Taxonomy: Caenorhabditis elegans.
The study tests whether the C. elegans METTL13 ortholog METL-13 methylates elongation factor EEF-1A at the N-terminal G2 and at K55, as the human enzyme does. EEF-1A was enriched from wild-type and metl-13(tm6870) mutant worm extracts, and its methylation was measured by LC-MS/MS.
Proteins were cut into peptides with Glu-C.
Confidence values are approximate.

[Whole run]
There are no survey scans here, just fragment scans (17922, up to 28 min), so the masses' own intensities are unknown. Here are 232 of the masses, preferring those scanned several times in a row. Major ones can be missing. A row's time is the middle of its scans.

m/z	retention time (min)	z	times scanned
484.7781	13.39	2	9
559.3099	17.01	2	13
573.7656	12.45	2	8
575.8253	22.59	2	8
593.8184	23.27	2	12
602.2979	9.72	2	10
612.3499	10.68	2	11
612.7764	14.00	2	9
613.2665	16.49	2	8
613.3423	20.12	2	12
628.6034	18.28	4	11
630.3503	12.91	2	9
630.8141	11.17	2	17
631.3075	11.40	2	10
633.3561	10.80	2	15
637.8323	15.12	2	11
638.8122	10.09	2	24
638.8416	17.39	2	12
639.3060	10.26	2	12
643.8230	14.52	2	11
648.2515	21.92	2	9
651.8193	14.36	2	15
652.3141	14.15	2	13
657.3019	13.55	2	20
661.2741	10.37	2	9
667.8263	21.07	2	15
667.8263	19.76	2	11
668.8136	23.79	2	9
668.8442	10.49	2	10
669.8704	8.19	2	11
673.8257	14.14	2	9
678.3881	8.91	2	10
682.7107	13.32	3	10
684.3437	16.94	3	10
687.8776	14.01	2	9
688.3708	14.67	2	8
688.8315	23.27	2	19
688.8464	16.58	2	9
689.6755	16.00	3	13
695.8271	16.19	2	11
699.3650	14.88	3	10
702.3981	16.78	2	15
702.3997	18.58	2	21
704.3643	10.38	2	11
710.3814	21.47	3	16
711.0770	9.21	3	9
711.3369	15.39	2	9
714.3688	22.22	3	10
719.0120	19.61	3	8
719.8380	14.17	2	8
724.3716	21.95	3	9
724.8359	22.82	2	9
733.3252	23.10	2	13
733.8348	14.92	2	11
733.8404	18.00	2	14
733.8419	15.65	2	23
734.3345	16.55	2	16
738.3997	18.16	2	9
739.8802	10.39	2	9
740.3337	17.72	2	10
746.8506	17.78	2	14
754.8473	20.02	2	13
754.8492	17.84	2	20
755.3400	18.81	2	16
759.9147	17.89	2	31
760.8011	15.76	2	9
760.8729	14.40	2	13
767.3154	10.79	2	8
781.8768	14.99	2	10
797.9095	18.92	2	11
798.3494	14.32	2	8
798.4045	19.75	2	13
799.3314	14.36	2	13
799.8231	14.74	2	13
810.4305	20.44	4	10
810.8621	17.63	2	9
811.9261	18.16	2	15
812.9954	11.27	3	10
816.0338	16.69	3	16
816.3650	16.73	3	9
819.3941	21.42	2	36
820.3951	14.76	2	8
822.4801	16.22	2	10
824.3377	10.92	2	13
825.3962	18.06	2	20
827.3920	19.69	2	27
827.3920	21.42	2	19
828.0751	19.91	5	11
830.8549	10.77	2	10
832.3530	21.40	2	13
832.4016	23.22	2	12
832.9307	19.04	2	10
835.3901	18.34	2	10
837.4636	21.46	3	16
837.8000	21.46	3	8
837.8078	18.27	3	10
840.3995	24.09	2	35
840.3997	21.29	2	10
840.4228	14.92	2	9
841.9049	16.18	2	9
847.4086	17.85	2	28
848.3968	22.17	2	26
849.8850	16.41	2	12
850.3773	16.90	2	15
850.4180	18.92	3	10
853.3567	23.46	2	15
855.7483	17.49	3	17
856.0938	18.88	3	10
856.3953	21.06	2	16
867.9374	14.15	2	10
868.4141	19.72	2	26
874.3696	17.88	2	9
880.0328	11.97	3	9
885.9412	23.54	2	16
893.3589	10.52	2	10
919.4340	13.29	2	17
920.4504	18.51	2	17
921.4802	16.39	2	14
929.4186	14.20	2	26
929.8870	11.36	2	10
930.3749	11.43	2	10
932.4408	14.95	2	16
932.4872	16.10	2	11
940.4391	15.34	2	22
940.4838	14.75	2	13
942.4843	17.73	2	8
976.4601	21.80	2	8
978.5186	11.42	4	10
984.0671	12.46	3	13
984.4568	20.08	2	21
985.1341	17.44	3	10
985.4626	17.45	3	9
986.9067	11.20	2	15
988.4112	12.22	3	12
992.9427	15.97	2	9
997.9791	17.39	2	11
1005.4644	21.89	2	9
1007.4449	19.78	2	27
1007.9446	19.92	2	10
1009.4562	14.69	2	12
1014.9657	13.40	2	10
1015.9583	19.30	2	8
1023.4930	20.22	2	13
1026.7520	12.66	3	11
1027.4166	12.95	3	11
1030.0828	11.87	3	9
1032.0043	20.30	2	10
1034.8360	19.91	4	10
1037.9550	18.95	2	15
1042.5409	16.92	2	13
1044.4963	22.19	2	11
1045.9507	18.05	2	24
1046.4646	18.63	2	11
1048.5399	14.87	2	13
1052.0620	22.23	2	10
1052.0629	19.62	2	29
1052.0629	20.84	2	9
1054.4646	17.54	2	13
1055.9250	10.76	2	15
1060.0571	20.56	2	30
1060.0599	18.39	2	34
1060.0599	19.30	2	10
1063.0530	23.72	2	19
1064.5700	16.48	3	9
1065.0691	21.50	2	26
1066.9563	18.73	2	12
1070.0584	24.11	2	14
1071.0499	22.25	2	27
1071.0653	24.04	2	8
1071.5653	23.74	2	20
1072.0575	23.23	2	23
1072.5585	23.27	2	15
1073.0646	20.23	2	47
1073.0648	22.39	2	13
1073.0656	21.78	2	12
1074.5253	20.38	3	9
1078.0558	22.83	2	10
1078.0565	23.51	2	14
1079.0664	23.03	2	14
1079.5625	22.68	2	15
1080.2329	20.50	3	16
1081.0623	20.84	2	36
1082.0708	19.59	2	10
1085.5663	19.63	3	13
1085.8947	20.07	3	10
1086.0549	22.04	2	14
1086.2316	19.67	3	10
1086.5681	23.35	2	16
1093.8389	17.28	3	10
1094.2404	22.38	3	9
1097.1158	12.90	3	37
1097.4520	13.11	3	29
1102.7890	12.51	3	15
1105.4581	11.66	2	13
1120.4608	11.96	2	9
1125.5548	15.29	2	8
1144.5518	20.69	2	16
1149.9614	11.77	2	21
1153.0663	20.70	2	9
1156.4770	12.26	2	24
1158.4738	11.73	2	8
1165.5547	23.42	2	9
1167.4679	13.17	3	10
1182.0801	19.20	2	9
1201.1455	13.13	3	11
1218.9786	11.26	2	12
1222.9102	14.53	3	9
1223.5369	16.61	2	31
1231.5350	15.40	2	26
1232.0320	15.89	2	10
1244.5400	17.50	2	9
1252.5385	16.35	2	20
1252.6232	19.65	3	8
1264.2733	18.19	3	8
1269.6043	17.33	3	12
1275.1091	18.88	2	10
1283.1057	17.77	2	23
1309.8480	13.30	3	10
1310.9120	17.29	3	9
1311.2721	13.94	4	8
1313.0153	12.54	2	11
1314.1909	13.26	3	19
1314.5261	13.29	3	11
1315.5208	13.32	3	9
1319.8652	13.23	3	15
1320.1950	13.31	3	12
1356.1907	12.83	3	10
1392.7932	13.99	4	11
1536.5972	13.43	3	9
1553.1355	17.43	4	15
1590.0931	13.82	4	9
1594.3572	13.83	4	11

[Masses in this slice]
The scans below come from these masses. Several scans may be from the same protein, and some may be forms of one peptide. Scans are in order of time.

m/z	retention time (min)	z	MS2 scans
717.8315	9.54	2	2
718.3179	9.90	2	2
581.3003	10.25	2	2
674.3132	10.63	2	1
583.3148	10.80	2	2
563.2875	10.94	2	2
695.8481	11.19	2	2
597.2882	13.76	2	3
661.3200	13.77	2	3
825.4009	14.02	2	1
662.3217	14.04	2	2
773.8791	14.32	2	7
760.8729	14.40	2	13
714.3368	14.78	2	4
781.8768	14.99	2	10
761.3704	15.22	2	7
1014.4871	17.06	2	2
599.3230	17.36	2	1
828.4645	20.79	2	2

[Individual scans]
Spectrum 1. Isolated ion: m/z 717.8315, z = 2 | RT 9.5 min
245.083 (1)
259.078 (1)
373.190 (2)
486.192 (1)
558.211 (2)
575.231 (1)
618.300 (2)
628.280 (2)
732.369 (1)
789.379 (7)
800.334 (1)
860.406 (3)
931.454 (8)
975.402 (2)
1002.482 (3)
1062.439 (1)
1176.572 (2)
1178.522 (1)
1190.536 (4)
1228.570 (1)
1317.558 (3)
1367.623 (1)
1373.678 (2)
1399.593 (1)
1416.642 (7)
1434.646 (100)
Potential peptides: {"NGSSSAAAGNSASKPE": "99%"}
Fragment ions:
245.083 (1) [unassigned]
259.078 (1) [unassigned]
373.190 (2) [unassigned]
486.192 (1) [b6-H2O]
558.211 (2) [b7-NH3]
575.231 (1) [b7]
618.300 (2) [y6]
628.280 (2) [b8-H2O]
732.369 (1) [unassigned]
789.379 (7) [y8]
800.334 (1) [unassigned]
860.406 (3) [y9]
931.454 (8) [y10]
975.402 (2) [b12]
1002.482 (3) [y11]
1062.439 (1) [b13]
1176.572 (2) [y13]
1178.522 (1) [unassigned]
1190.536 (4) [b14]
1228.570 (1) [unassigned]
1317.558 (3) [unassigned]
1367.623 (1) [unassigned]
1373.678 (2) [unassigned]
1399.593 (1) [unassigned]
1416.642 (7) [unassigned]
1434.646 (100) [p]

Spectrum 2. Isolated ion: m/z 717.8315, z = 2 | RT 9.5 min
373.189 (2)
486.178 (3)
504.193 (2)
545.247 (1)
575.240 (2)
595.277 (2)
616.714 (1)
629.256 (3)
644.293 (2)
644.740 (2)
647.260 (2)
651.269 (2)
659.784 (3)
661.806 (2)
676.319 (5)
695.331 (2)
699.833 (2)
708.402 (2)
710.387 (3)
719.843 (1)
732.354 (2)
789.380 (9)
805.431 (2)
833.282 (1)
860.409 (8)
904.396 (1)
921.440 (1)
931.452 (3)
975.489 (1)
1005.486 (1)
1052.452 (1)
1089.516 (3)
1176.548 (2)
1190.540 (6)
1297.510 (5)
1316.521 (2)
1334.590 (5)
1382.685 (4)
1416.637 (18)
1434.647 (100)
Same precursor as scan 1 and at about the same time. Shared peaks include scan 1's b7, b14, y8, y9, y10 and y13.
Potential peptides: {"NGSSSAAAGNSASKPE": "99%"}
Fragment ions:
373.189 (2) [unassigned]
486.178 (3) [unassigned]
504.193 (2) [unassigned]
545.247 (1) [unassigned]
575.240 (2) [b7]
595.277 (2) [unassigned]
616.714 (1) [unassigned]
629.256 (3) [b8-NH3]
644.293 (2) [b15(2+)]
644.740 (2) [unassigned]
647.260 (2) [unassigned]
651.269 (2) [unassigned]
659.784 (3) [unassigned]
661.806 (2) [unassigned]
676.319 (5) [unassigned]
695.331 (2) [unassigned]
699.833 (2) [unassigned]
708.402 (2) [unassigned]
710.387 (3) [unassigned]
719.843 (1) [unassigned]
732.354 (2) [y7]
789.380 (9) [y8]
805.431 (2) [unassigned]
833.282 (1) [unassigned]
860.409 (8) [y9]
904.396 (1) [unassigned]
921.440 (1) [unassigned]
931.452 (3) [y10]
975.489 (1) [unassigned]
1005.486 (1) [unassigned]
1052.452 (1) [unassigned]
1089.516 (3) [y12]
1176.548 (2) [y13]
1190.540 (6) [b14]
1297.510 (5) [unassigned]
1316.521 (2) [unassigned]
1334.590 (5) [unassigned]
1382.685 (4) [unassigned]
1416.637 (18) [unassigned]
1434.647 (100) [p]

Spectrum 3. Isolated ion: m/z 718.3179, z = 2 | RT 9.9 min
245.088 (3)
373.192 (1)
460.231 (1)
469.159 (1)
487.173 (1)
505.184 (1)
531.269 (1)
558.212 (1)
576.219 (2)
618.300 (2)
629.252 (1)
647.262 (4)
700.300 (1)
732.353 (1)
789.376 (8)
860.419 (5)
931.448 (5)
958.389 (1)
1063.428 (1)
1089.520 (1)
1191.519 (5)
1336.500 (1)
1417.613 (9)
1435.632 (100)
Against scan 1, this peptide measures about 0.97 Da heavier. The peaks in common include scan 1's y6, y8, y9 and y10. Moved by the same mass: that scan's b13 to 1063.428, b14 to 1191.519.
Potential peptides: {"N[+0.9840]GSSSAAAGNSASKPE": "98%"}
Fragment ions:
245.088 (3) [unassigned]
373.192 (1) [unassigned]
460.231 (1) [y4]
469.159 (1) [unassigned]
487.173 (1) [b6-H2O]
505.184 (1) [b6]
531.269 (1) [y5]
558.212 (1) [b7-H2O]
576.219 (2) [b7]
618.300 (2) [y6]
629.252 (1) [b8-H2O]
647.262 (4) [b8]
700.300 (1) [unassigned]
732.353 (1) [y7]
789.376 (8) [y8]
860.419 (5) [y9]
931.448 (5) [y10]
958.389 (1) [b12-H2O]
1063.428 (1) [b13]
1089.520 (1) [y12]
1191.519 (5) [b14]
1336.500 (1) [unassigned]
1417.613 (9) [unassigned]
1435.632 (100) [p]

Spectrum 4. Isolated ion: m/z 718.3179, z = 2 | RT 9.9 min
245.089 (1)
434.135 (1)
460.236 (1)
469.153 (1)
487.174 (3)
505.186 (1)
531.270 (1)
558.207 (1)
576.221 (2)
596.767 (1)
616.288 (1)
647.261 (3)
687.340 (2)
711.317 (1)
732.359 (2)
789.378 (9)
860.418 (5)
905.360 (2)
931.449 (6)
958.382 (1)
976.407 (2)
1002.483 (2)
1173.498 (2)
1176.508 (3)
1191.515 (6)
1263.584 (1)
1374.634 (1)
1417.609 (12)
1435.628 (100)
The same precursor as scan 3 and at about the same time. Shared peaks include that scan's b8, b14, y4, y5, y7, y8, y9 and y10.
Potential peptides: {"N[+0.9840]GSSSAAAGNSASKPE": "98%"}
Fragment ions:
245.089 (1) [unassigned]
434.135 (1) [unassigned]
460.236 (1) [y4]
469.153 (1) [unassigned]
487.174 (3) [b6-H2O]
505.186 (1) [b6]
531.270 (1) [y5]
558.207 (1) [b7-H2O]
576.221 (2) [b7]
596.767 (1) [unassigned]
616.288 (1) [unassigned]
647.261 (3) [b8]
687.340 (2) [unassigned]
711.317 (1) [unassigned]
732.359 (2) [y7]
789.378 (9) [y8]
860.418 (5) [y9]
905.360 (2) [b11]
931.449 (6) [y10]
958.382 (1) [b12-H2O]
976.407 (2) [b12]
1002.483 (2) [y11]
1173.498 (2) [b14-H2O]
1176.508 (3) [unassigned]
1191.515 (6) [b14]
1263.584 (1) [y14]
1374.634 (1) [unassigned]
1417.609 (12) [unassigned]
1435.628 (100) [p]

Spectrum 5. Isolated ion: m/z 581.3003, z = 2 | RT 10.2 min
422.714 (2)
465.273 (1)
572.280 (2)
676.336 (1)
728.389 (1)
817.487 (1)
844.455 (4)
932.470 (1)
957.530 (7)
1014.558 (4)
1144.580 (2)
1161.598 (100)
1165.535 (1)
Potential peptides: {"TKKQSGDVIGE": "90%"}
Fragment ions:
422.714 (2) [unassigned]
465.273 (1) [unassigned]
572.280 (2) [unassigned]
676.336 (1) [unassigned]
728.389 (1) [unassigned]
817.487 (1) [unassigned]
844.455 (4) [b8]
932.470 (1) [y9]
957.530 (7) [b9]
1014.558 (4) [b10]
1144.580 (2) [unassigned]
1161.598 (100) [unassigned]
1165.535 (1) [unassigned]

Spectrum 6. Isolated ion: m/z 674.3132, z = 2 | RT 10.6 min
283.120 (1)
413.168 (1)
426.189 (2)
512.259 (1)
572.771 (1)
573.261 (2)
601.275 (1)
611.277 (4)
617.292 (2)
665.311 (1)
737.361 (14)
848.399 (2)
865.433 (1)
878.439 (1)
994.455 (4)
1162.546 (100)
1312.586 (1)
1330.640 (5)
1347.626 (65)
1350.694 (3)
Potential peptides: {"NAPAEQPQVQHE": "90%"}
Fragment ions:
283.120 (1) [unassigned]
413.168 (1) [unassigned]
426.189 (2) [unassigned]
512.259 (1) [unassigned]
572.771 (1) [y10-H2O(2+)]
573.261 (2) [y10-NH3(2+)]
601.275 (1) [unassigned]
611.277 (4) [b6]
617.292 (2) [y11(2+)]
665.311 (1) [p-H2O(2+)]
737.361 (14) [y6]
848.399 (2) [y7-NH3]
865.433 (1) [y7]
878.439 (1) [unassigned]
994.455 (4) [y8]
1162.546 (100) [y10]
1312.586 (1) [unassigned]
1330.640 (5) [unassigned]
1347.626 (65) [p]
1350.694 (3) [unassigned]

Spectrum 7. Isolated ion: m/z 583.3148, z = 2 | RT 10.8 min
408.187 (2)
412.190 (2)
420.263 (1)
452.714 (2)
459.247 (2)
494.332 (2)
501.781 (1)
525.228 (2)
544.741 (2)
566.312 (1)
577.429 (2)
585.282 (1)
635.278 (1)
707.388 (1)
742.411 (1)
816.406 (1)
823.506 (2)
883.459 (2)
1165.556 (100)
Potential peptides: none found

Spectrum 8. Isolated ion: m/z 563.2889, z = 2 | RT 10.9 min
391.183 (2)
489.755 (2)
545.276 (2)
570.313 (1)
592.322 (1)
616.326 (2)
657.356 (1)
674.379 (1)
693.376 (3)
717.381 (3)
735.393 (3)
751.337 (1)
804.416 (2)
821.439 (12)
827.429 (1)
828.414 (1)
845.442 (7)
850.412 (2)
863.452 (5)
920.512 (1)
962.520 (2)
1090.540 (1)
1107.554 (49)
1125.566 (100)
Potential peptides: {"[+42.0106]-YVQTSTKKE": "30%"}
Fragment ions:
391.183 (2) [unassigned]
489.755 (2) [unassigned]
545.276 (2) [unassigned]
570.313 (1) [unassigned]
592.322 (1) [y5]
616.326 (2) [unassigned]
657.356 (1) [unassigned]
674.379 (1) [unassigned]
693.376 (3) [y6]
717.381 (3) [unassigned]
735.393 (3) [unassigned]
751.337 (1) [unassigned]
804.416 (2) [y7-NH3]
821.439 (12) [y7]
827.429 (1) [unassigned]
828.414 (1) [unassigned]
845.442 (7) [unassigned]
850.412 (2) [unassigned]
863.452 (5) [unassigned]
920.512 (1) [y8]
962.520 (2) [unassigned]
1090.540 (1) [unassigned]
1107.554 (49) [unassigned]
1125.566 (100) [unassigned]

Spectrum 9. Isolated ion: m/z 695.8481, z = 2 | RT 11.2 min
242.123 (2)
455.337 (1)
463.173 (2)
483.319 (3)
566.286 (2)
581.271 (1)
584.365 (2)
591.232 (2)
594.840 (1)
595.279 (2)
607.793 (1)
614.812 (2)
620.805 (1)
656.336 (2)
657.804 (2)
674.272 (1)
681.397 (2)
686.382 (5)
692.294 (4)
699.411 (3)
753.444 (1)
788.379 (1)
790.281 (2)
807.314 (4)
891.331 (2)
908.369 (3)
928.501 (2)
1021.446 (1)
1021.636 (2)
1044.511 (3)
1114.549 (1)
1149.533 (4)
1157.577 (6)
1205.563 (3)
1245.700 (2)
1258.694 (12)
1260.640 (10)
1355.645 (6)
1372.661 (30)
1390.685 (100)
Potential peptides: {"LQKLTDTQDNTN": "99%"}
Fragment ions:
242.123 (2) [unassigned]
455.337 (1) [unassigned]
463.173 (2) [y4]
483.319 (3) [unassigned]
566.286 (2) [unassigned]
581.271 (1) [unassigned]
584.365 (2) [b5]
591.232 (2) [y5]
594.840 (1) [unassigned]
595.279 (2) [unassigned]
607.793 (1) [unassigned]
614.812 (2) [unassigned]
620.805 (1) [b11-H2O(2+)]
656.336 (2) [unassigned]
657.804 (2) [unassigned]
674.272 (1) [y6-H2O]
681.397 (2) [b6-H2O]
686.382 (5) [unassigned]
692.294 (4) [y6]
699.411 (3) [b6]
753.444 (1) [unassigned]
788.379 (1) [unassigned]
790.281 (2) [y7-NH3]
807.314 (4) [y7]
891.331 (2) [y8-NH3]
908.369 (3) [y8]
928.501 (2) [b8]
1021.446 (1) [y9]
1021.636 (2) [unassigned]
1044.511 (3) [unassigned]
1114.549 (1) [unassigned]
1149.533 (4) [y10]
1157.577 (6) [b10]
1205.563 (3) [unassigned]
1245.700 (2) [unassigned]
1258.694 (12) [unassigned]
1260.640 (10) [unassigned]
1355.645 (6) [unassigned]
1372.661 (30) [unassigned]
1390.685 (100) [p]

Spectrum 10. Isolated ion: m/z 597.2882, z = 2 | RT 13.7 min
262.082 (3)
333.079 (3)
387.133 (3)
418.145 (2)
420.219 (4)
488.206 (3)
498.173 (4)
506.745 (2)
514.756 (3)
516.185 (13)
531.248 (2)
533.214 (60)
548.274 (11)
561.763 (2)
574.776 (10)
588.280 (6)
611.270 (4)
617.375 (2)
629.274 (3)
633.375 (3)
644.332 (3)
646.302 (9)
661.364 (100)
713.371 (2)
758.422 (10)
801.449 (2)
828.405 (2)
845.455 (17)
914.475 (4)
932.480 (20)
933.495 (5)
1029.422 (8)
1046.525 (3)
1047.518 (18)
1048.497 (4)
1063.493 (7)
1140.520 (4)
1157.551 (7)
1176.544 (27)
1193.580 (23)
Potential peptides: {"KGSFQLPSSNE": "99%"}
Fragment ions:
262.082 (3) [unassigned]
333.079 (3) [unassigned]
387.133 (3) [unassigned]
418.145 (2) [unassigned]
420.219 (4) [b4]
488.206 (3) [unassigned]
498.173 (4) [unassigned]
506.745 (2) [unassigned]
514.756 (3) [b10-H2O(2+)]
516.185 (13) [y5-NH3]
531.248 (2) [b5-NH3]
533.214 (60) [y5]
548.274 (11) [b5]
561.763 (2) [unassigned]
574.776 (10) [unassigned]
588.280 (6) [p-H2O(2+)]
611.270 (4) [unassigned]
617.375 (2) [unassigned]
629.274 (3) [y6-NH3]
633.375 (3) [unassigned]
644.332 (3) [b6-NH3]
646.302 (9) [y6]
661.364 (100) [b6]
713.371 (2) [unassigned]
758.422 (10) [b7]
801.449 (2) [unassigned]
828.405 (2) [unassigned]
845.455 (17) [b8]
914.475 (4) [b9-H2O]
932.480 (20) [b9]
933.495 (5) [unassigned]
1029.422 (8) [unassigned]
1046.525 (3) [b10]
1047.518 (18) [unassigned]
1048.497 (4) [unassigned]
1063.493 (7) [unassigned]
1140.520 (4) [unassigned]
1157.551 (7) [unassigned]
1176.544 (27) [unassigned]
1193.580 (23) [p]

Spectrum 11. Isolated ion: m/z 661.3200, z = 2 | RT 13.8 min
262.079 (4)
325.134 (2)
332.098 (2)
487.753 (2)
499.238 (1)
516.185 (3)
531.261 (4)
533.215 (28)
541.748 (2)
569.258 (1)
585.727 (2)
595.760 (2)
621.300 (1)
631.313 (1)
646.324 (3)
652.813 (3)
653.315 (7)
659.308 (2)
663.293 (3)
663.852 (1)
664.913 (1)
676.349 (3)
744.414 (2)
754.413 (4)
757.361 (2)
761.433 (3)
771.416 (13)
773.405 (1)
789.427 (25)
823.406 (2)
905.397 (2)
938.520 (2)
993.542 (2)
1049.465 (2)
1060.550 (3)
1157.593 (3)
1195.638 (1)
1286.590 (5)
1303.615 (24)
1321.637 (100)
Against scan 10, the neutral mass is about 128.06 Da heavier. The peaks in common include that scan's y5. Moved by the same mass: that scan's b5 to 676.349 (b6 here), b6 to 789.427 (b7 here), b9 to 1060.550 (b10 here).
Potential peptides: {"QKGSFQLPSSNE": "85%"}
Fragment ions:
262.079 (4) [unassigned]
325.134 (2) [unassigned]
332.098 (2) [unassigned]
487.753 (2) [unassigned]
499.238 (1) [unassigned]
516.185 (3) [y5-NH3]
531.261 (4) [b5-NH3]
533.215 (28) [y5]
541.748 (2) [unassigned]
569.258 (1) [unassigned]
585.727 (2) [unassigned]
595.760 (2) [unassigned]
621.300 (1) [unassigned]
631.313 (1) [unassigned]
646.324 (3) [unassigned]
652.813 (3) [p-NH3(2+)]
653.315 (7) [unassigned]
659.308 (2) [b6-NH3]
663.293 (3) [unassigned]
663.852 (1) [unassigned]
664.913 (1) [unassigned]
676.349 (3) [b6]
744.414 (2) [unassigned]
754.413 (4) [unassigned]
757.361 (2) [unassigned]
761.433 (3) [a7]
771.416 (13) [b7-H2O]
773.405 (1) [unassigned]
789.427 (25) [b7]
823.406 (2) [unassigned]
905.397 (2) [unassigned]
938.520 (2) [unassigned]
993.542 (2) [unassigned]
1049.465 (2) [unassigned]
1060.550 (3) [b10]
1157.593 (3) [unassigned]
1195.638 (1) [unassigned]
1286.590 (5) [unassigned]
1303.615 (24) [unassigned]
1321.637 (100) [p]

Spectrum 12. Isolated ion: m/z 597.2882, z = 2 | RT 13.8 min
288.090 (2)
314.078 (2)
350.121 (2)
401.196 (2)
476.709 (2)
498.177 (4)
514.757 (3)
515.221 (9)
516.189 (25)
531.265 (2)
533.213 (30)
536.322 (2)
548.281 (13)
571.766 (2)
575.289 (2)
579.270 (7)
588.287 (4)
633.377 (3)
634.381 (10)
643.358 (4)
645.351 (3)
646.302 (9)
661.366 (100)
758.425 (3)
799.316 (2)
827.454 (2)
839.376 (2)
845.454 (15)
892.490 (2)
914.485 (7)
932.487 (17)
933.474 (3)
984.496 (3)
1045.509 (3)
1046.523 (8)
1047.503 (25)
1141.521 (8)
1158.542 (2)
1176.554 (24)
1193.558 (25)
Same precursor as scan 10 and at about the same time. Shared peaks include scan 10's b5, b6, b7, b8, b9, b10, y5 and y6.
Potential peptides: {"KGSFQLPSSNE": "99%"}
Fragment ions:
288.090 (2) [unassigned]
314.078 (2) [unassigned]
350.121 (2) [unassigned]
401.196 (2) [unassigned]
476.709 (2) [unassigned]
498.177 (4) [unassigned]
514.757 (3) [b10-H2O(2+)]
515.221 (9) [unassigned]
516.189 (25) [y5-NH3]
531.265 (2) [b5-NH3]
533.213 (30) [y5]
536.322 (2) [unassigned]
548.281 (13) [b5]
571.766 (2) [unassigned]
575.289 (2) [unassigned]
579.270 (7) [unassigned]
588.287 (4) [p-H2O(2+)]
633.377 (3) [unassigned]
634.381 (10) [unassigned]
643.358 (4) [b6-H2O]
645.351 (3) [unassigned]
646.302 (9) [y6]
661.366 (100) [b6]
758.425 (3) [b7]
799.316 (2) [unassigned]
827.454 (2) [b8-H2O]
839.376 (2) [unassigned]
845.454 (15) [b8]
892.490 (2) [unassigned]
914.485 (7) [b9-H2O]
932.487 (17) [b9]
933.474 (3) [unassigned]
984.496 (3) [unassigned]
1045.509 (3) [unassigned]
1046.523 (8) [b10]
1047.503 (25) [unassigned]
1141.521 (8) [unassigned]
1158.542 (2) [unassigned]
1176.554 (24) [unassigned]
1193.558 (25) [unassigned]

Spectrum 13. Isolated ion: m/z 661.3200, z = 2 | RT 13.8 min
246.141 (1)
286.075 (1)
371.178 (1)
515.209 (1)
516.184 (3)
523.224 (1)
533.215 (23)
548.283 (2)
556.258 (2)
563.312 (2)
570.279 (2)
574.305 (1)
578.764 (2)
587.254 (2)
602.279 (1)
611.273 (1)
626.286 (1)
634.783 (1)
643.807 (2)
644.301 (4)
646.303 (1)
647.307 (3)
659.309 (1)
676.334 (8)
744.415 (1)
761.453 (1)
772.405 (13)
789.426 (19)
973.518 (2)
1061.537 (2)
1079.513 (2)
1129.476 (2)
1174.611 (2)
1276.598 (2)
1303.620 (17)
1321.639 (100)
The same precursor as scan 11 and at about the same time. Shared peaks include that scan's b6, b7 and y5.
Potential peptides: {"QKGSFQLPSSNE": "90%"}
Fragment ions:
246.141 (1) [unassigned]
286.075 (1) [unassigned]
371.178 (1) [unassigned]
515.209 (1) [y5-H2O]
516.184 (3) [y5-NH3]
523.224 (1) [unassigned]
533.215 (23) [y5]
548.283 (2) [b5]
556.258 (2) [unassigned]
563.312 (2) [unassigned]
570.279 (2) [unassigned]
574.305 (1) [unassigned]
578.764 (2) [unassigned]
587.254 (2) [unassigned]
602.279 (1) [unassigned]
611.273 (1) [unassigned]
626.286 (1) [unassigned]
634.783 (1) [unassigned]
643.807 (2) [unassigned]
644.301 (4) [unassigned]
646.303 (1) [y6]
647.307 (3) [unassigned]
659.309 (1) [b6-NH3]
676.334 (8) [b6]
744.415 (1) [unassigned]
761.453 (1) [unassigned]
772.405 (13) [b7-NH3]
789.426 (19) [b7]
973.518 (2) [b9]
1061.537 (2) [unassigned]
1079.513 (2) [unassigned]
1129.476 (2) [unassigned]
1174.611 (2) [unassigned]
1276.598 (2) [unassigned]
1303.620 (17) [unassigned]
1321.639 (100) [p]

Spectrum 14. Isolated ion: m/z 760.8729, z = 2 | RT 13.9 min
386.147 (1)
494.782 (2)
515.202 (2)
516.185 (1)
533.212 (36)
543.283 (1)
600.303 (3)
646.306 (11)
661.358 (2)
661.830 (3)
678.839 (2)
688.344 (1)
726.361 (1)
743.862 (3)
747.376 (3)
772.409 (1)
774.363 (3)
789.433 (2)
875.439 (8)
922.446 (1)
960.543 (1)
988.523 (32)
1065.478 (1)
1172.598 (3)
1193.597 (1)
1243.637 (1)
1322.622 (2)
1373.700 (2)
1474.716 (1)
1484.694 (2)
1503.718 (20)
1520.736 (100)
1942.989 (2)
Relative to scan 11, the neutral mass is about 199.11 Da heavier. Recurring here: that scan's y5. Shifted by that mass: that scan's b6 to 875.439 (b8 here), b7 to 988.523 (b9 here).
Potential peptides: {"AQQKGSFQLPSSNE": "99%"}
Fragment ions:
386.147 (1) [unassigned]
494.782 (2) [unassigned]
515.202 (2) [y5-H2O]
516.185 (1) [y5-NH3]
533.212 (36) [y5]
543.283 (1) [b10(2+)]
600.303 (3) [b6]
646.306 (11) [y6]
661.358 (2) [unassigned]
661.830 (3) [unassigned]
678.839 (2) [b13-NH3(2+)]
688.344 (1) [unassigned]
726.361 (1) [unassigned]
743.862 (3) [unassigned]
747.376 (3) [b7]
772.409 (1) [unassigned]
774.363 (3) [y7]
789.433 (2) [unassigned]
875.439 (8) [b8]
922.446 (1) [unassigned]
960.543 (1) [unassigned]
988.523 (32) [b9]
1065.478 (1) [y10]
1172.598 (3) [b11]
1193.597 (1) [y11]
1243.637 (1) [unassigned]
1322.622 (2) [unassigned]
1373.700 (2) [b13]
1474.716 (1) [unassigned]
1484.694 (2) [unassigned]
1503.718 (20) [unassigned]
1520.736 (100) [p]
1942.989 (2) [unassigned]

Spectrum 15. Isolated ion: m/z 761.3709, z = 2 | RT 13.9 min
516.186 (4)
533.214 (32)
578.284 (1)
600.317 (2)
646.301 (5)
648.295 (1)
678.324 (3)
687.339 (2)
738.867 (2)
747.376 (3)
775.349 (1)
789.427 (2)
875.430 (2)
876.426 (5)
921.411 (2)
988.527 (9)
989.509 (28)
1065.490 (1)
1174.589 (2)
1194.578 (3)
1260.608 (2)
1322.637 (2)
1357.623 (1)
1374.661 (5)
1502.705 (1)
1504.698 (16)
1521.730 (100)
Against scan 14, the neutral mass is about 1.00 Da heavier. The peaks in common include scan 14's b6, b7, y5 and y6. Shifted by that mass: that scan's b8 to 876.426, b9 to 989.509, y7 to 775.349, y11 to 1194.578.
Potential peptides: {"AQQKGSFQ[+0.9840]LPSSNE": "75%", "AQQKGSFQLPSSNE at M+1": "15%"}
Fragment ions, taking the likeliest candidate:
516.186 (4) [y5-NH3]
533.214 (32) [y5]
578.284 (1) [b11-H2O(2+)]
600.317 (2) [b6]
646.301 (5) [y6]
648.295 (1) [unassigned]
678.324 (3) [unassigned]
687.339 (2) [unassigned]
738.867 (2) [unassigned]
747.376 (3) [b7]
775.349 (1) [y7]
789.427 (2) [unassigned]
875.430 (2) [unassigned]
876.426 (5) [b8]
921.411 (2) [unassigned]
988.527 (9) [unassigned]
989.509 (28) [b9]
1065.490 (1) [unassigned]
1174.589 (2) [unassigned]
1194.578 (3) [y11]
1260.608 (2) [b12]
1322.637 (2) [y12]
1357.623 (1) [b13-NH3]
1374.661 (5) [b13]
1502.705 (1) [unassigned]
1504.698 (16) [unassigned]
1521.730 (100) [p]

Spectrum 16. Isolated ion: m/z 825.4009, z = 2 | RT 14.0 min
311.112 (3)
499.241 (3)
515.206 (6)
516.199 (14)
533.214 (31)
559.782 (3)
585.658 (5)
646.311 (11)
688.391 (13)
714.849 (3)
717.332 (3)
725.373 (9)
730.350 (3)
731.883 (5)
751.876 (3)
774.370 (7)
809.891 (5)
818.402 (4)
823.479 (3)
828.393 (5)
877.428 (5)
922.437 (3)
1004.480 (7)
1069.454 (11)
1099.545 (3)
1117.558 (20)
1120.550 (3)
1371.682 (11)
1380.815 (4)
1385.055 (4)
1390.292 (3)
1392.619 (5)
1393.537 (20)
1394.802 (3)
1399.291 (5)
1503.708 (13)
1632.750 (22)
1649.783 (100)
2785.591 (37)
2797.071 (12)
Relative to scan 14, the neutral mass is about 129.06 Da heavier. Shared peaks include scan 14's y5, y6 and y7. Moved by the same mass: that scan's b8 to 1004.480 (b9 here), b9 to 1117.558 (b10 here).
Potential peptides: {"EAQQKGSFQLPSSNE": "90%"}
Fragment ions:
311.112 (3) [unassigned]
499.241 (3) [unassigned]
515.206 (6) [y5-H2O]
516.199 (14) [y5-NH3]
533.214 (31) [y5]
559.782 (3) [unassigned]
585.658 (5) [unassigned]
646.311 (11) [y6]
688.391 (13) [unassigned]
714.849 (3) [unassigned]
717.332 (3) [unassigned]
725.373 (9) [unassigned]
730.350 (3) [unassigned]
731.883 (5) [unassigned]
751.876 (3) [b14(2+)]
774.370 (7) [y7]
809.891 (5) [unassigned]
818.402 (4) [unassigned]
823.479 (3) [unassigned]
828.393 (5) [unassigned]
877.428 (5) [unassigned]
922.437 (3) [unassigned]
1004.480 (7) [b9]
1069.454 (11) [unassigned]
1099.545 (3) [b10-H2O]
1117.558 (20) [b10]
1120.550 (3) [unassigned]
1371.682 (11) [unassigned]
1380.815 (4) [unassigned]
1385.055 (4) [unassigned]
1390.292 (3) [unassigned]
1392.619 (5) [unassigned]
1393.537 (20) [unassigned]
1394.802 (3) [unassigned]
1399.291 (5) [unassigned]
1503.708 (13) [y14-NH3]
1632.750 (22) [unassigned]
1649.783 (100) [p]
2785.591 (37) [unassigned]
2797.071 (12) [unassigned]

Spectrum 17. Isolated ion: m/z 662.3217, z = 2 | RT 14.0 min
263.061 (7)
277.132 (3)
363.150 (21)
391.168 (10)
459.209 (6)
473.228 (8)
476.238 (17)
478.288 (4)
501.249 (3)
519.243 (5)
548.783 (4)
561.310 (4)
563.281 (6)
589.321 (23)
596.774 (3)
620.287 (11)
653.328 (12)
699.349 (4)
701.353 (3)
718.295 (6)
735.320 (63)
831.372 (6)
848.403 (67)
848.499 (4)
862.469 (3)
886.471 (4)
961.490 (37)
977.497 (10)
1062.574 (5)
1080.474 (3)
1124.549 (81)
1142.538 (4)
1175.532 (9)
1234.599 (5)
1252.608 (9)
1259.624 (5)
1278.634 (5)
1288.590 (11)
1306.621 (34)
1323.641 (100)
Potential peptides: {"AQYLLDTQKDE": "99%"}
Fragment ions:
263.061 (7) [unassigned]
277.132 (3) [unassigned]
363.150 (21) [unassigned]
391.168 (10) [unassigned]
459.209 (6) [unassigned]
473.228 (8) [unassigned]
476.238 (17) [unassigned]
478.288 (4) [unassigned]
501.249 (3) [unassigned]
519.243 (5) [y4]
548.783 (4) [unassigned]
561.310 (4) [unassigned]
563.281 (6) [unassigned]
589.321 (23) [unassigned]
596.774 (3) [unassigned]
620.287 (11) [y5]
653.328 (12) [p-H2O(2+)]
699.349 (4) [unassigned]
701.353 (3) [unassigned]
718.295 (6) [y6-NH3]
735.320 (63) [y6]
831.372 (6) [y7-NH3]
848.403 (67) [y7]
848.499 (4) [unassigned]
862.469 (3) [unassigned]
886.471 (4) [unassigned]
961.490 (37) [y8]
977.497 (10) [unassigned]
1062.574 (5) [unassigned]
1080.474 (3) [unassigned]
1124.549 (81) [y9]
1142.538 (4) [unassigned]
1175.532 (9) [unassigned]
1234.599 (5) [y10-H2O]
1252.608 (9) [y10]
1259.624 (5) [unassigned]
1278.634 (5) [unassigned]
1288.590 (11) [unassigned]
1306.621 (34) [unassigned]
1323.641 (100) [p]

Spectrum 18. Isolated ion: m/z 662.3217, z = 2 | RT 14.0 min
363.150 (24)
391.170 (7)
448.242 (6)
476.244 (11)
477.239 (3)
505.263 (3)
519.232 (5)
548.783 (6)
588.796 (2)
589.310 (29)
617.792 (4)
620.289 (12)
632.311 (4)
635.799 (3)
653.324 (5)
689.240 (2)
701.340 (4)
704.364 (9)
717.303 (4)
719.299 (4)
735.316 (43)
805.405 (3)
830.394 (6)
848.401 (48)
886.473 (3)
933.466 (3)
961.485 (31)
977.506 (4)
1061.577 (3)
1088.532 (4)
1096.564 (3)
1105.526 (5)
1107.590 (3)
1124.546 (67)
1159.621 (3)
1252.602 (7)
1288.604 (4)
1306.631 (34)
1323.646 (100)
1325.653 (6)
The same precursor as scan 17 and at about the same time. The peaks in common include scan 17's y4, y5, y6, y7, y8, y9 and y10.
Potential peptides: {"AQYLLDTQKDE": "99%"}
Fragment ions:
363.150 (24) [unassigned]
391.170 (7) [unassigned]
448.242 (6) [unassigned]
476.244 (11) [b4]
477.239 (3) [unassigned]
505.263 (3) [int(YLLD)]
519.232 (5) [y4]
548.783 (6) [unassigned]
588.796 (2) [b10(2+)]
589.310 (29) [unassigned]
617.792 (4) [y10-H2O(2+)]
620.289 (12) [y5]
632.311 (4) [unassigned]
635.799 (3) [unassigned]
653.324 (5) [p-H2O(2+)]
689.240 (2) [unassigned]
701.340 (4) [unassigned]
704.364 (9) [b6]
717.303 (4) [y6-H2O]
719.299 (4) [unassigned]
735.316 (43) [y6]
805.405 (3) [b7]
830.394 (6) [y7-H2O]
848.401 (48) [y7]
886.473 (3) [unassigned]
933.466 (3) [b8]
961.485 (31) [y8]
977.506 (4) [unassigned]
1061.577 (3) [b9]
1088.532 (4) [unassigned]
1096.564 (3) [unassigned]
1105.526 (5) [unassigned]
1107.590 (3) [unassigned]
1124.546 (67) [y9]
1159.621 (3) [unassigned]
1252.602 (7) [y10]
1288.604 (4) [unassigned]
1306.631 (34) [unassigned]
1323.646 (100) [p]
1325.653 (6) [unassigned]

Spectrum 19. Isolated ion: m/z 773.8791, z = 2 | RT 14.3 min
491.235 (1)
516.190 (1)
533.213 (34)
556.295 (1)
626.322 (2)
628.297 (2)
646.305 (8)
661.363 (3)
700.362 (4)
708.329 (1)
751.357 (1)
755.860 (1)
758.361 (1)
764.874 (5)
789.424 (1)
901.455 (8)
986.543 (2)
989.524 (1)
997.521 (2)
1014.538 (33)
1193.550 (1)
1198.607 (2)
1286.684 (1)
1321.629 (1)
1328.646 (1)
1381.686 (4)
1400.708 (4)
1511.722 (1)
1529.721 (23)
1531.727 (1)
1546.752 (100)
Relative to scan 14, this peptide measures about 26.01 Da heavier. Shared peaks include that scan's y5 and y6. Moved by the same mass, divided by the ion's charge: scan 14's b6 to 626.322, b8 to 901.455, b9 to 1014.538, b10(2+) to 556.295, b11 to 1198.607.
Potential peptides: {"[+26.0157]-AQQKGSFQLPSSNE": "80%"}
Fragment ions:
491.235 (1) [unassigned]
516.190 (1) [y5-NH3]
533.213 (34) [y5]
556.295 (1) [b10(2+)]
626.322 (2) [b6]
628.297 (2) [y6-H2O]
646.305 (8) [y6]
661.363 (3) [unassigned]
700.362 (4) [b13(2+)]
708.329 (1) [unassigned]
751.357 (1) [unassigned]
755.860 (1) [unassigned]
758.361 (1) [unassigned]
764.874 (5) [p-H2O(2+)]
789.424 (1) [unassigned]
901.455 (8) [b8]
986.543 (2) [unassigned]
989.524 (1) [unassigned]
997.521 (2) [b9-NH3]
1014.538 (33) [b9]
1193.550 (1) [y11]
1198.607 (2) [b11]
1286.684 (1) [unassigned]
1321.629 (1) [y12]
1328.646 (1) [unassigned]
1381.686 (4) [b13-H2O]
1400.708 (4) [unassigned]
1511.722 (1) [unassigned]
1529.721 (23) [unassigned]
1531.727 (1) [unassigned]
1546.752 (100) [unassigned]

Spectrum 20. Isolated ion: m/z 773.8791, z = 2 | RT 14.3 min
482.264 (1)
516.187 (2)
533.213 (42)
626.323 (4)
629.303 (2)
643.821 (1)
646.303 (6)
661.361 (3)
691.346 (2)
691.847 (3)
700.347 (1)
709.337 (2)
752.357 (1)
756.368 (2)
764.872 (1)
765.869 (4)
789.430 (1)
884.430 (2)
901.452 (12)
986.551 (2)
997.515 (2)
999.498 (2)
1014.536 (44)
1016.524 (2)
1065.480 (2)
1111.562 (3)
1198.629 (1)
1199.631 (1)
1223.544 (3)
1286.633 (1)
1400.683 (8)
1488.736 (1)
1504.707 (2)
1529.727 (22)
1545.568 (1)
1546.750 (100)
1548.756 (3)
Potential peptides: {"[+26.0157]-AQQKGSFQLPSSNE": "30%"}
Fragment ions:
482.264 (1) [b4]
516.187 (2) [y5-NH3]
533.213 (42) [y5]
626.323 (4) [b6]
629.303 (2) [unassigned]
643.821 (1) [unassigned]
646.303 (6) [y6]
661.361 (3) [unassigned]
691.346 (2) [b13-H2O(2+)]
691.847 (3) [b13-NH3(2+)]
700.347 (1) [b13(2+)]
709.337 (2) [unassigned]
752.357 (1) [unassigned]
756.368 (2) [b7-NH3]
764.872 (1) [p-H2O(2+)]
765.869 (4) [unassigned]
789.430 (1) [unassigned]
884.430 (2) [b8-NH3]
901.452 (12) [b8]
986.551 (2) [unassigned]
997.515 (2) [b9-NH3]
999.498 (2) [unassigned]
1014.536 (44) [b9]
1016.524 (2) [unassigned]
1065.480 (2) [y10]
1111.562 (3) [unassigned]
1198.629 (1) [b11]
1199.631 (1) [b11 iso1]
1223.544 (3) [unassigned]
1286.633 (1) [unassigned]
1400.683 (8) [unassigned]
1488.736 (1) [unassigned]
1504.707 (2) [unassigned]
1529.727 (22) [unassigned]
1545.568 (1) [unassigned]
1546.750 (100) [p]
1548.756 (3) [unassigned]

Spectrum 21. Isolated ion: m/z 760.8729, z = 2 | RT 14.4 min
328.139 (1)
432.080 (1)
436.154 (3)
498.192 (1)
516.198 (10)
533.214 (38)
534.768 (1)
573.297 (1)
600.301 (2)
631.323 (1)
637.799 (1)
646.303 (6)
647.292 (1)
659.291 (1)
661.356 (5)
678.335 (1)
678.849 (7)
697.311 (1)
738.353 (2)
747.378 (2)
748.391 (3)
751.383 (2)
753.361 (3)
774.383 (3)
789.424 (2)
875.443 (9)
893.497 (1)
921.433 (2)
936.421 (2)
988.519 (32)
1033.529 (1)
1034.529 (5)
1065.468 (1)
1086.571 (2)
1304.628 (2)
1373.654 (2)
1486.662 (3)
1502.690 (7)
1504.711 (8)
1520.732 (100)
The same precursor as scan 14. The peaks in common include that scan's b6, b7, b8, b9, y5, y6 and y10.
Potential peptides: {"AQQKGSFQLPSSNE": "90%"}
Fragment ions:
328.139 (1) [unassigned]
432.080 (1) [unassigned]
436.154 (3) [unassigned]
498.192 (1) [unassigned]
516.198 (10) [y5-NH3]
533.214 (38) [y5]
534.768 (1) [b10-NH3(2+)]
573.297 (1) [unassigned]
600.301 (2) [b6]
631.323 (1) [unassigned]
637.799 (1) [unassigned]
646.303 (6) [y6]
647.292 (1) [unassigned]
659.291 (1) [unassigned]
661.356 (5) [unassigned]
678.335 (1) [b13-H2O(2+)]
678.849 (7) [unassigned]
697.311 (1) [unassigned]
738.353 (2) [unassigned]
747.378 (2) [b7]
748.391 (3) [unassigned]
751.383 (2) [unassigned]
753.361 (3) [unassigned]
774.383 (3) [unassigned]
789.424 (2) [unassigned]
875.443 (9) [b8]
893.497 (1) [unassigned]
921.433 (2) [y8]
936.421 (2) [unassigned]
988.519 (32) [b9]
1033.529 (1) [unassigned]
1034.529 (5) [unassigned]
1065.468 (1) [y10]
1086.571 (2) [unassigned]
1304.628 (2) [y12-NH3]
1373.654 (2) [b13]
1486.662 (3) [unassigned]
1502.690 (7) [unassigned]
1504.711 (8) [unassigned]
1520.732 (100) [p]

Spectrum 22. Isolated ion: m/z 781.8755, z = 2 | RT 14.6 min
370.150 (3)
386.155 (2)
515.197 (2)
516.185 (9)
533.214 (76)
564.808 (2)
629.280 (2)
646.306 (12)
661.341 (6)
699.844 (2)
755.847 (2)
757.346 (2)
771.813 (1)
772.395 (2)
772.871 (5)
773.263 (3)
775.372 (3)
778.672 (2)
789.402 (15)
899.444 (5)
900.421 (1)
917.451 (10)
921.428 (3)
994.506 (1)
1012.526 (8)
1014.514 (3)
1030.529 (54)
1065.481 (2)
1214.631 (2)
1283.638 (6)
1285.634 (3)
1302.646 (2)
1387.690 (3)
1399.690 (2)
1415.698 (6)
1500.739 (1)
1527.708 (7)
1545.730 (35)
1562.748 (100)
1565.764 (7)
Relative to scan 14, the neutral mass is about 42.01 Da heavier. The peaks in common include that scan's y5, y6 and y10. Moved by the same mass: scan 14's b8 to 917.451, b9 to 1030.529, b13 to 1415.698.
Potential peptides: {"[+42.0106]-AQQKGSFQLPSSNE": "80%"}
Fragment ions:
370.150 (3) [unassigned]
386.155 (2) [unassigned]
515.197 (2) [unassigned]
516.185 (9) [y5-NH3]
533.214 (76) [y5]
564.808 (2) [unassigned]
629.280 (2) [y6-NH3]
646.306 (12) [y6]
661.341 (6) [unassigned]
699.844 (2) [b13-NH3(2+)]
755.847 (2) [unassigned]
757.346 (2) [y7-NH3]
771.813 (1) [unassigned]
772.395 (2) [unassigned]
772.871 (5) [p-H2O(2+)]
773.263 (3) [unassigned]
775.372 (3) [unassigned]
778.672 (2) [unassigned]
789.402 (15) [b7]
899.444 (5) [b8-H2O]
900.421 (1) [b8-NH3]
917.451 (10) [b8]
921.428 (3) [y8]
994.506 (1) [unassigned]
1012.526 (8) [b9-H2O]
1014.514 (3) [unassigned]
1030.529 (54) [b9]
1065.481 (2) [y10]
1214.631 (2) [b11]
1283.638 (6) [b12-H2O]
1285.634 (3) [unassigned]
1302.646 (2) [unassigned]
1387.690 (3) [unassigned]
1399.690 (2) [unassigned]
1415.698 (6) [b13]
1500.739 (1) [unassigned]
1527.708 (7) [unassigned]
1545.730 (35) [unassigned]
1562.748 (100) [p]
1565.764 (7) [unassigned]

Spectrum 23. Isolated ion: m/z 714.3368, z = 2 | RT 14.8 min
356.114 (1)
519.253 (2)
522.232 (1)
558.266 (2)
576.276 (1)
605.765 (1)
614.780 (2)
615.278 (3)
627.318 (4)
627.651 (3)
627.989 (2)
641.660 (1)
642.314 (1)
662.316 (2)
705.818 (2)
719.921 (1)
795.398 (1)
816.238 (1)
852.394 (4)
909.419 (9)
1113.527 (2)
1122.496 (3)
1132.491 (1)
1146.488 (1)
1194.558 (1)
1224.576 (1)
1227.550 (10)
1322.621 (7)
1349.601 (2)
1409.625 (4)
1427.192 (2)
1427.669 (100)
Potential peptides: {"SLGGGFGGGSRGFGGAS": "90%"}
Fragment ions:
356.114 (1) [unassigned]
519.253 (2) [b6]
522.232 (1) [unassigned]
558.266 (2) [b7-H2O]
576.276 (1) [b7]
605.765 (1) [y15-NH3(2+)]
614.780 (2) [unassigned]
615.278 (3) [b8-H2O]
627.318 (4) [unassigned]
627.651 (3) [unassigned]
627.989 (2) [unassigned]
641.660 (1) [unassigned]
642.314 (1) [unassigned]
662.316 (2) [y16-NH3(2+)]
705.818 (2) [p-NH3(2+)]
719.921 (1) [unassigned]
795.398 (1) [unassigned]
816.238 (1) [unassigned]
852.394 (4) [y10]
909.419 (9) [y11]
1113.527 (2) [unassigned]
1122.496 (3) [unassigned]
1132.491 (1) [unassigned]
1146.488 (1) [unassigned]
1194.558 (1) [b14]
1224.576 (1) [unassigned]
1227.550 (10) [y15]
1322.621 (7) [b16]
1349.601 (2) [unassigned]
1409.625 (4) [unassigned]
1427.192 (2) [unassigned]
1427.669 (100) [p]

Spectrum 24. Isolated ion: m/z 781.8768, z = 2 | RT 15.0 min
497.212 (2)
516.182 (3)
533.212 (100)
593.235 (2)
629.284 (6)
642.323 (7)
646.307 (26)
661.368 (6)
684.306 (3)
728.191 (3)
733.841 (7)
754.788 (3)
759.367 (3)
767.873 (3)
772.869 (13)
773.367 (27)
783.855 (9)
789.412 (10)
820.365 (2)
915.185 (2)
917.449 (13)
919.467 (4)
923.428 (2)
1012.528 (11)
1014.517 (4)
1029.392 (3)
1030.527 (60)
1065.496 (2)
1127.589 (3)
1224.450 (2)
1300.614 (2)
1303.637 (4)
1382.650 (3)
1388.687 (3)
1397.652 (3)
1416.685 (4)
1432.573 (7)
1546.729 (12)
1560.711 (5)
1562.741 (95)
Potential peptides: {"[+42.0106]-AQQKGSFQLPSSNE": "35%"}
Fragment ions:
497.212 (2) [unassigned]
516.182 (3) [unassigned]
533.212 (100) [unassigned]
593.235 (2) [unassigned]
629.284 (6) [y6-NH3]
642.323 (7) [b6]
646.307 (26) [y6]
661.368 (6) [unassigned]
684.306 (3) [unassigned]
728.191 (3) [unassigned]
733.841 (7) [unassigned]
754.788 (3) [unassigned]
759.367 (3) [unassigned]
767.873 (3) [unassigned]
772.869 (13) [p-H2O(2+)]
773.367 (27) [p-NH3(2+)]
783.855 (9) [unassigned]
789.412 (10) [unassigned]
820.365 (2) [unassigned]
915.185 (2) [unassigned]
917.449 (13) [b8]
919.467 (4) [unassigned]
923.428 (2) [unassigned]
1012.528 (11) [b9-H2O]
1014.517 (4) [unassigned]
1029.392 (3) [unassigned]
1030.527 (60) [b9]
1065.496 (2) [y10]
1127.589 (3) [b10]
1224.450 (2) [unassigned]
1300.614 (2) [unassigned]
1303.637 (4) [y12-H2O]
1382.650 (3) [unassigned]
1388.687 (3) [unassigned]
1397.652 (3) [unassigned]
1416.685 (4) [unassigned]
1432.573 (7) [unassigned]
1546.729 (12) [unassigned]
1560.711 (5) [unassigned]
1562.741 (95) [p]

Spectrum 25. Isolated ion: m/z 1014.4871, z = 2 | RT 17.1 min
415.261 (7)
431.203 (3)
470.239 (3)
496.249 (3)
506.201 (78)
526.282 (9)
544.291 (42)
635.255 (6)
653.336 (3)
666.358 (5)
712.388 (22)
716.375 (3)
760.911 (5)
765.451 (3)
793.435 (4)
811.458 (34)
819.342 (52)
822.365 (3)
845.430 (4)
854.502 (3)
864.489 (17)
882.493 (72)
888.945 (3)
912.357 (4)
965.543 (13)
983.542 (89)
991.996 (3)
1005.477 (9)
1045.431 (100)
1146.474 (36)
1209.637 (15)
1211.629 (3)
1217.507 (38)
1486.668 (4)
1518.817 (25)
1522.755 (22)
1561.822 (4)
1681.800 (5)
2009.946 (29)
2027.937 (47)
Potential peptides: {"TTIVEPAVATPEPSEPSSSE": "90%"}
Fragment ions:
415.261 (7) [b4]
431.203 (3) [unassigned]
470.239 (3) [unassigned]
496.249 (3) [unassigned]
506.201 (78) [y5]
526.282 (9) [b5-H2O]
544.291 (42) [b5]
635.255 (6) [y6]
653.336 (3) [unassigned]
666.358 (5) [unassigned]
712.388 (22) [b7]
716.375 (3) [unassigned]
760.911 (5) [unassigned]
765.451 (3) [unassigned]
793.435 (4) [b8-H2O]
811.458 (34) [b8]
819.342 (52) [y8]
822.365 (3) [unassigned]
845.430 (4) [unassigned]
854.502 (3) [a9]
864.489 (17) [b9-H2O]
882.493 (72) [b9]
888.945 (3) [unassigned]
912.357 (4) [unassigned]
965.543 (13) [b10-H2O]
983.542 (89) [b10]
991.996 (3) [unassigned]
1005.477 (9) [p-H2O(2+)]
1045.431 (100) [y10]
1146.474 (36) [y11]
1209.637 (15) [b12]
1211.629 (3) [unassigned]
1217.507 (38) [y12]
1486.668 (4) [unassigned]
1518.817 (25) [unassigned]
1522.755 (22) [b15]
1561.822 (4) [unassigned]
1681.800 (5) [unassigned]
2009.946 (29) [unassigned]
2027.937 (47) [unassigned]

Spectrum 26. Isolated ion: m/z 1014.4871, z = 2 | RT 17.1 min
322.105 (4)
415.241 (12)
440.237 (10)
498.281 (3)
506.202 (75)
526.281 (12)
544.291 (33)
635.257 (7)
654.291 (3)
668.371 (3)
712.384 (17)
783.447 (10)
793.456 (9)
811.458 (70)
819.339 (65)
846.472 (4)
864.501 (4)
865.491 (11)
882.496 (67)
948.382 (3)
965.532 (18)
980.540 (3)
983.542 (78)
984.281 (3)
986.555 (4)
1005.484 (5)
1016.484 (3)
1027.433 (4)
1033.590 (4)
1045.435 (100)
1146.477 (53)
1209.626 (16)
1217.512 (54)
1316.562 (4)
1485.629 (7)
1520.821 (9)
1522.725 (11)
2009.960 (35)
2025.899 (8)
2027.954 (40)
The same precursor as scan 25 and at about the same time. Recurring here: scan 25's b10, b12, y5, y6, y8, y10, y11 and y12.
Potential peptides: {"TTIVEPAVATPEPSEPSSSE": "90%"}
Fragment ions:
322.105 (4) [unassigned]
415.241 (12) [unassigned]
440.237 (10) [unassigned]
498.281 (3) [unassigned]
506.202 (75) [y5]
526.281 (12) [b5-H2O]
544.291 (33) [b5]
635.257 (7) [y6]
654.291 (3) [unassigned]
668.371 (3) [unassigned]
712.384 (17) [b7]
783.447 (10) [unassigned]
793.456 (9) [b8-H2O]
811.458 (70) [b8]
819.339 (65) [y8]
846.472 (4) [unassigned]
864.501 (4) [unassigned]
865.491 (11) [unassigned]
882.496 (67) [b9]
948.382 (3) [y9]
965.532 (18) [b10-H2O]
980.540 (3) [unassigned]
983.542 (78) [b10]
984.281 (3) [unassigned]
986.555 (4) [unassigned]
1005.484 (5) [p-H2O(2+)]
1016.484 (3) [unassigned]
1027.433 (4) [y10-H2O]
1033.590 (4) [unassigned]
1045.435 (100) [y10]
1146.477 (53) [y11]
1209.626 (16) [b12]
1217.512 (54) [y12]
1316.562 (4) [y13]
1485.629 (7) [unassigned]
1520.821 (9) [unassigned]
1522.725 (11) [unassigned]
2009.960 (35) [unassigned]
2025.899 (8) [unassigned]
2027.954 (40) [p]

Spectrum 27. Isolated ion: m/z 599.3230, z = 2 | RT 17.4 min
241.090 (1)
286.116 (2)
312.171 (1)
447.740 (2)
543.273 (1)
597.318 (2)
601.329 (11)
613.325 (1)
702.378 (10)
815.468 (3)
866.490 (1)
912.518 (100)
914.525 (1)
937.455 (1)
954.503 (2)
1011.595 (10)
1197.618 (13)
Potential peptides: {"GDILPTPKVEE": "50%", "GDPLITVDGTPI": "10%"}
Fragment ions, taking the likeliest candidate:
241.090 (1) [unassigned]
286.116 (2) [unassigned]
312.171 (1) [unassigned]
447.740 (2) [unassigned]
543.273 (1) [unassigned]
597.318 (2) [b6]
601.329 (11) [y5]
613.325 (1) [unassigned]
702.378 (10) [y6]
815.468 (3) [unassigned]
866.490 (1) [unassigned]
912.518 (100) [y8]
914.525 (1) [unassigned]
937.455 (1) [unassigned]
954.503 (2) [unassigned]
1011.595 (10) [unassigned]
1197.618 (13) [unassigned]

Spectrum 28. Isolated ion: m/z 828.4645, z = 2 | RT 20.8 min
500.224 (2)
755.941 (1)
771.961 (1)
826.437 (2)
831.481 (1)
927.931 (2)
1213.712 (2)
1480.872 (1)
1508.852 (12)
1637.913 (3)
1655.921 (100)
Potential peptides: {"[+42.0106]-ATLDGINVKDIVKVE": "60%", "FHTGGTQKLRNLQR": "10%"}
Fragment ions, taking the likeliest candidate:
500.224 (2) [unassigned]
755.941 (1) [unassigned]
771.961 (1) [unassigned]
826.437 (2) [b8]
831.481 (1) [unassigned]
927.931 (2) [unassigned]
1213.712 (2) [y11]
1480.872 (1) [a14]
1508.852 (12) [b14]
1637.913 (3) [unassigned]
1655.921 (100) [p]

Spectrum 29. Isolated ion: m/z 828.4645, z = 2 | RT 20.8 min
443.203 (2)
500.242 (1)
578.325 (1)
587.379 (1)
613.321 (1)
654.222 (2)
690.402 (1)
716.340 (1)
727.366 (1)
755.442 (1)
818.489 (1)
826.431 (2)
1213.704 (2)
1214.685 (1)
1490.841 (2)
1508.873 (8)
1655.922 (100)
Potential peptides: {"[+42.0106]-ATLDGINVKDIVKVE": "90%"}
Fragment ions:
443.203 (2) [unassigned]
500.242 (1) [b5]
578.325 (1) [unassigned]
587.379 (1) [y5]
613.321 (1) [b6]
654.222 (2) [unassigned]
690.402 (1) [unassigned]
716.340 (1) [unassigned]
727.366 (1) [b7]
755.442 (1) [unassigned]
818.489 (1) [unassigned]
826.431 (2) [b8]
1213.704 (2) [y11]
1214.685 (1) [unassigned]
1490.841 (2) [b14-H2O]
1508.873 (8) [b14]
1655.922 (100) [p]

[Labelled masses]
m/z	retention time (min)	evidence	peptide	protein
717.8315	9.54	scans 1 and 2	NGSSSAAAGNSASKPE	cec-1
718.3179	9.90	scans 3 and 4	N[+0.9840]GSSSAAAGNSASKPE	cec-1
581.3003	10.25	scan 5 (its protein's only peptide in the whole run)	TKKQSGDVIGE	dur-1 (rests on one peptide)
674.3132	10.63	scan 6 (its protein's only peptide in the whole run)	NAPAEQPQVQHE	rpn-10 (rests on one peptide)
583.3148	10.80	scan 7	unknown	-
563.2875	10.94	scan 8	[+42.0106]-YVQTSTKKE (only a guess)	dkc-1, if the peptide is right
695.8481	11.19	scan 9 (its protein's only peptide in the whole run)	LQKLTDTQDNTN	mct-3 (rests on one peptide)
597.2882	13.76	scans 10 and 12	KGSFQLPSSNE	dkc-1
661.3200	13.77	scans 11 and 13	QKGSFQLPSSNE	dkc-1
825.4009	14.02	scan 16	EAQQKGSFQLPSSNE	dkc-1
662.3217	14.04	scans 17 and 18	AQYLLDTQKDE	dkc-1
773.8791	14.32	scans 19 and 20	[+26.0157]-AQQKGSFQLPSSNE (uncertain)	dkc-1, if the peptide is right
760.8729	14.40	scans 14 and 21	AQQKGSFQLPSSNE	dkc-1
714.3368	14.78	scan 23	SLGGGFGGGSRGFGGAS	-
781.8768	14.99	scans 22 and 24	[+42.0106]-AQQKGSFQLPSSNE (uncertain)	dkc-1, if the peptide is right
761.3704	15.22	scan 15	AQQKGSFQ[+0.9840]LPSSNE (uncertain)	dkc-1
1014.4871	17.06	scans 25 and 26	TTIVEPAVATPEPSEPSSSE	cec-1
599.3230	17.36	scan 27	GDILPTPKVEE (uncertain)	ceh-38, if the peptide is right
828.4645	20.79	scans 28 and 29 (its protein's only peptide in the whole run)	[+42.0106]-ATLDGINVKDIVKVE	ruvb-2 (rests on one peptide)

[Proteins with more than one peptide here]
- Scans 1, 2, 3, 4, 25 and 26: 2 peptides of Chromo domain-containing protein cec-1 (cec-1, P34618). These scans cover residues 245-264 and 270-285 of its 304 residues.
- Scans 10, 11, 12, 13, 14, 15, 16, 17, 18 and 21: 5 peptides of Putative H/ACA ribonucleoprotein complex subunit 4 (dkc-1, O17919). These scans cover residues 17-31 and 257-267 of its 445 residues. Scans 8, 19, 20, 22 and 24 may belong here too.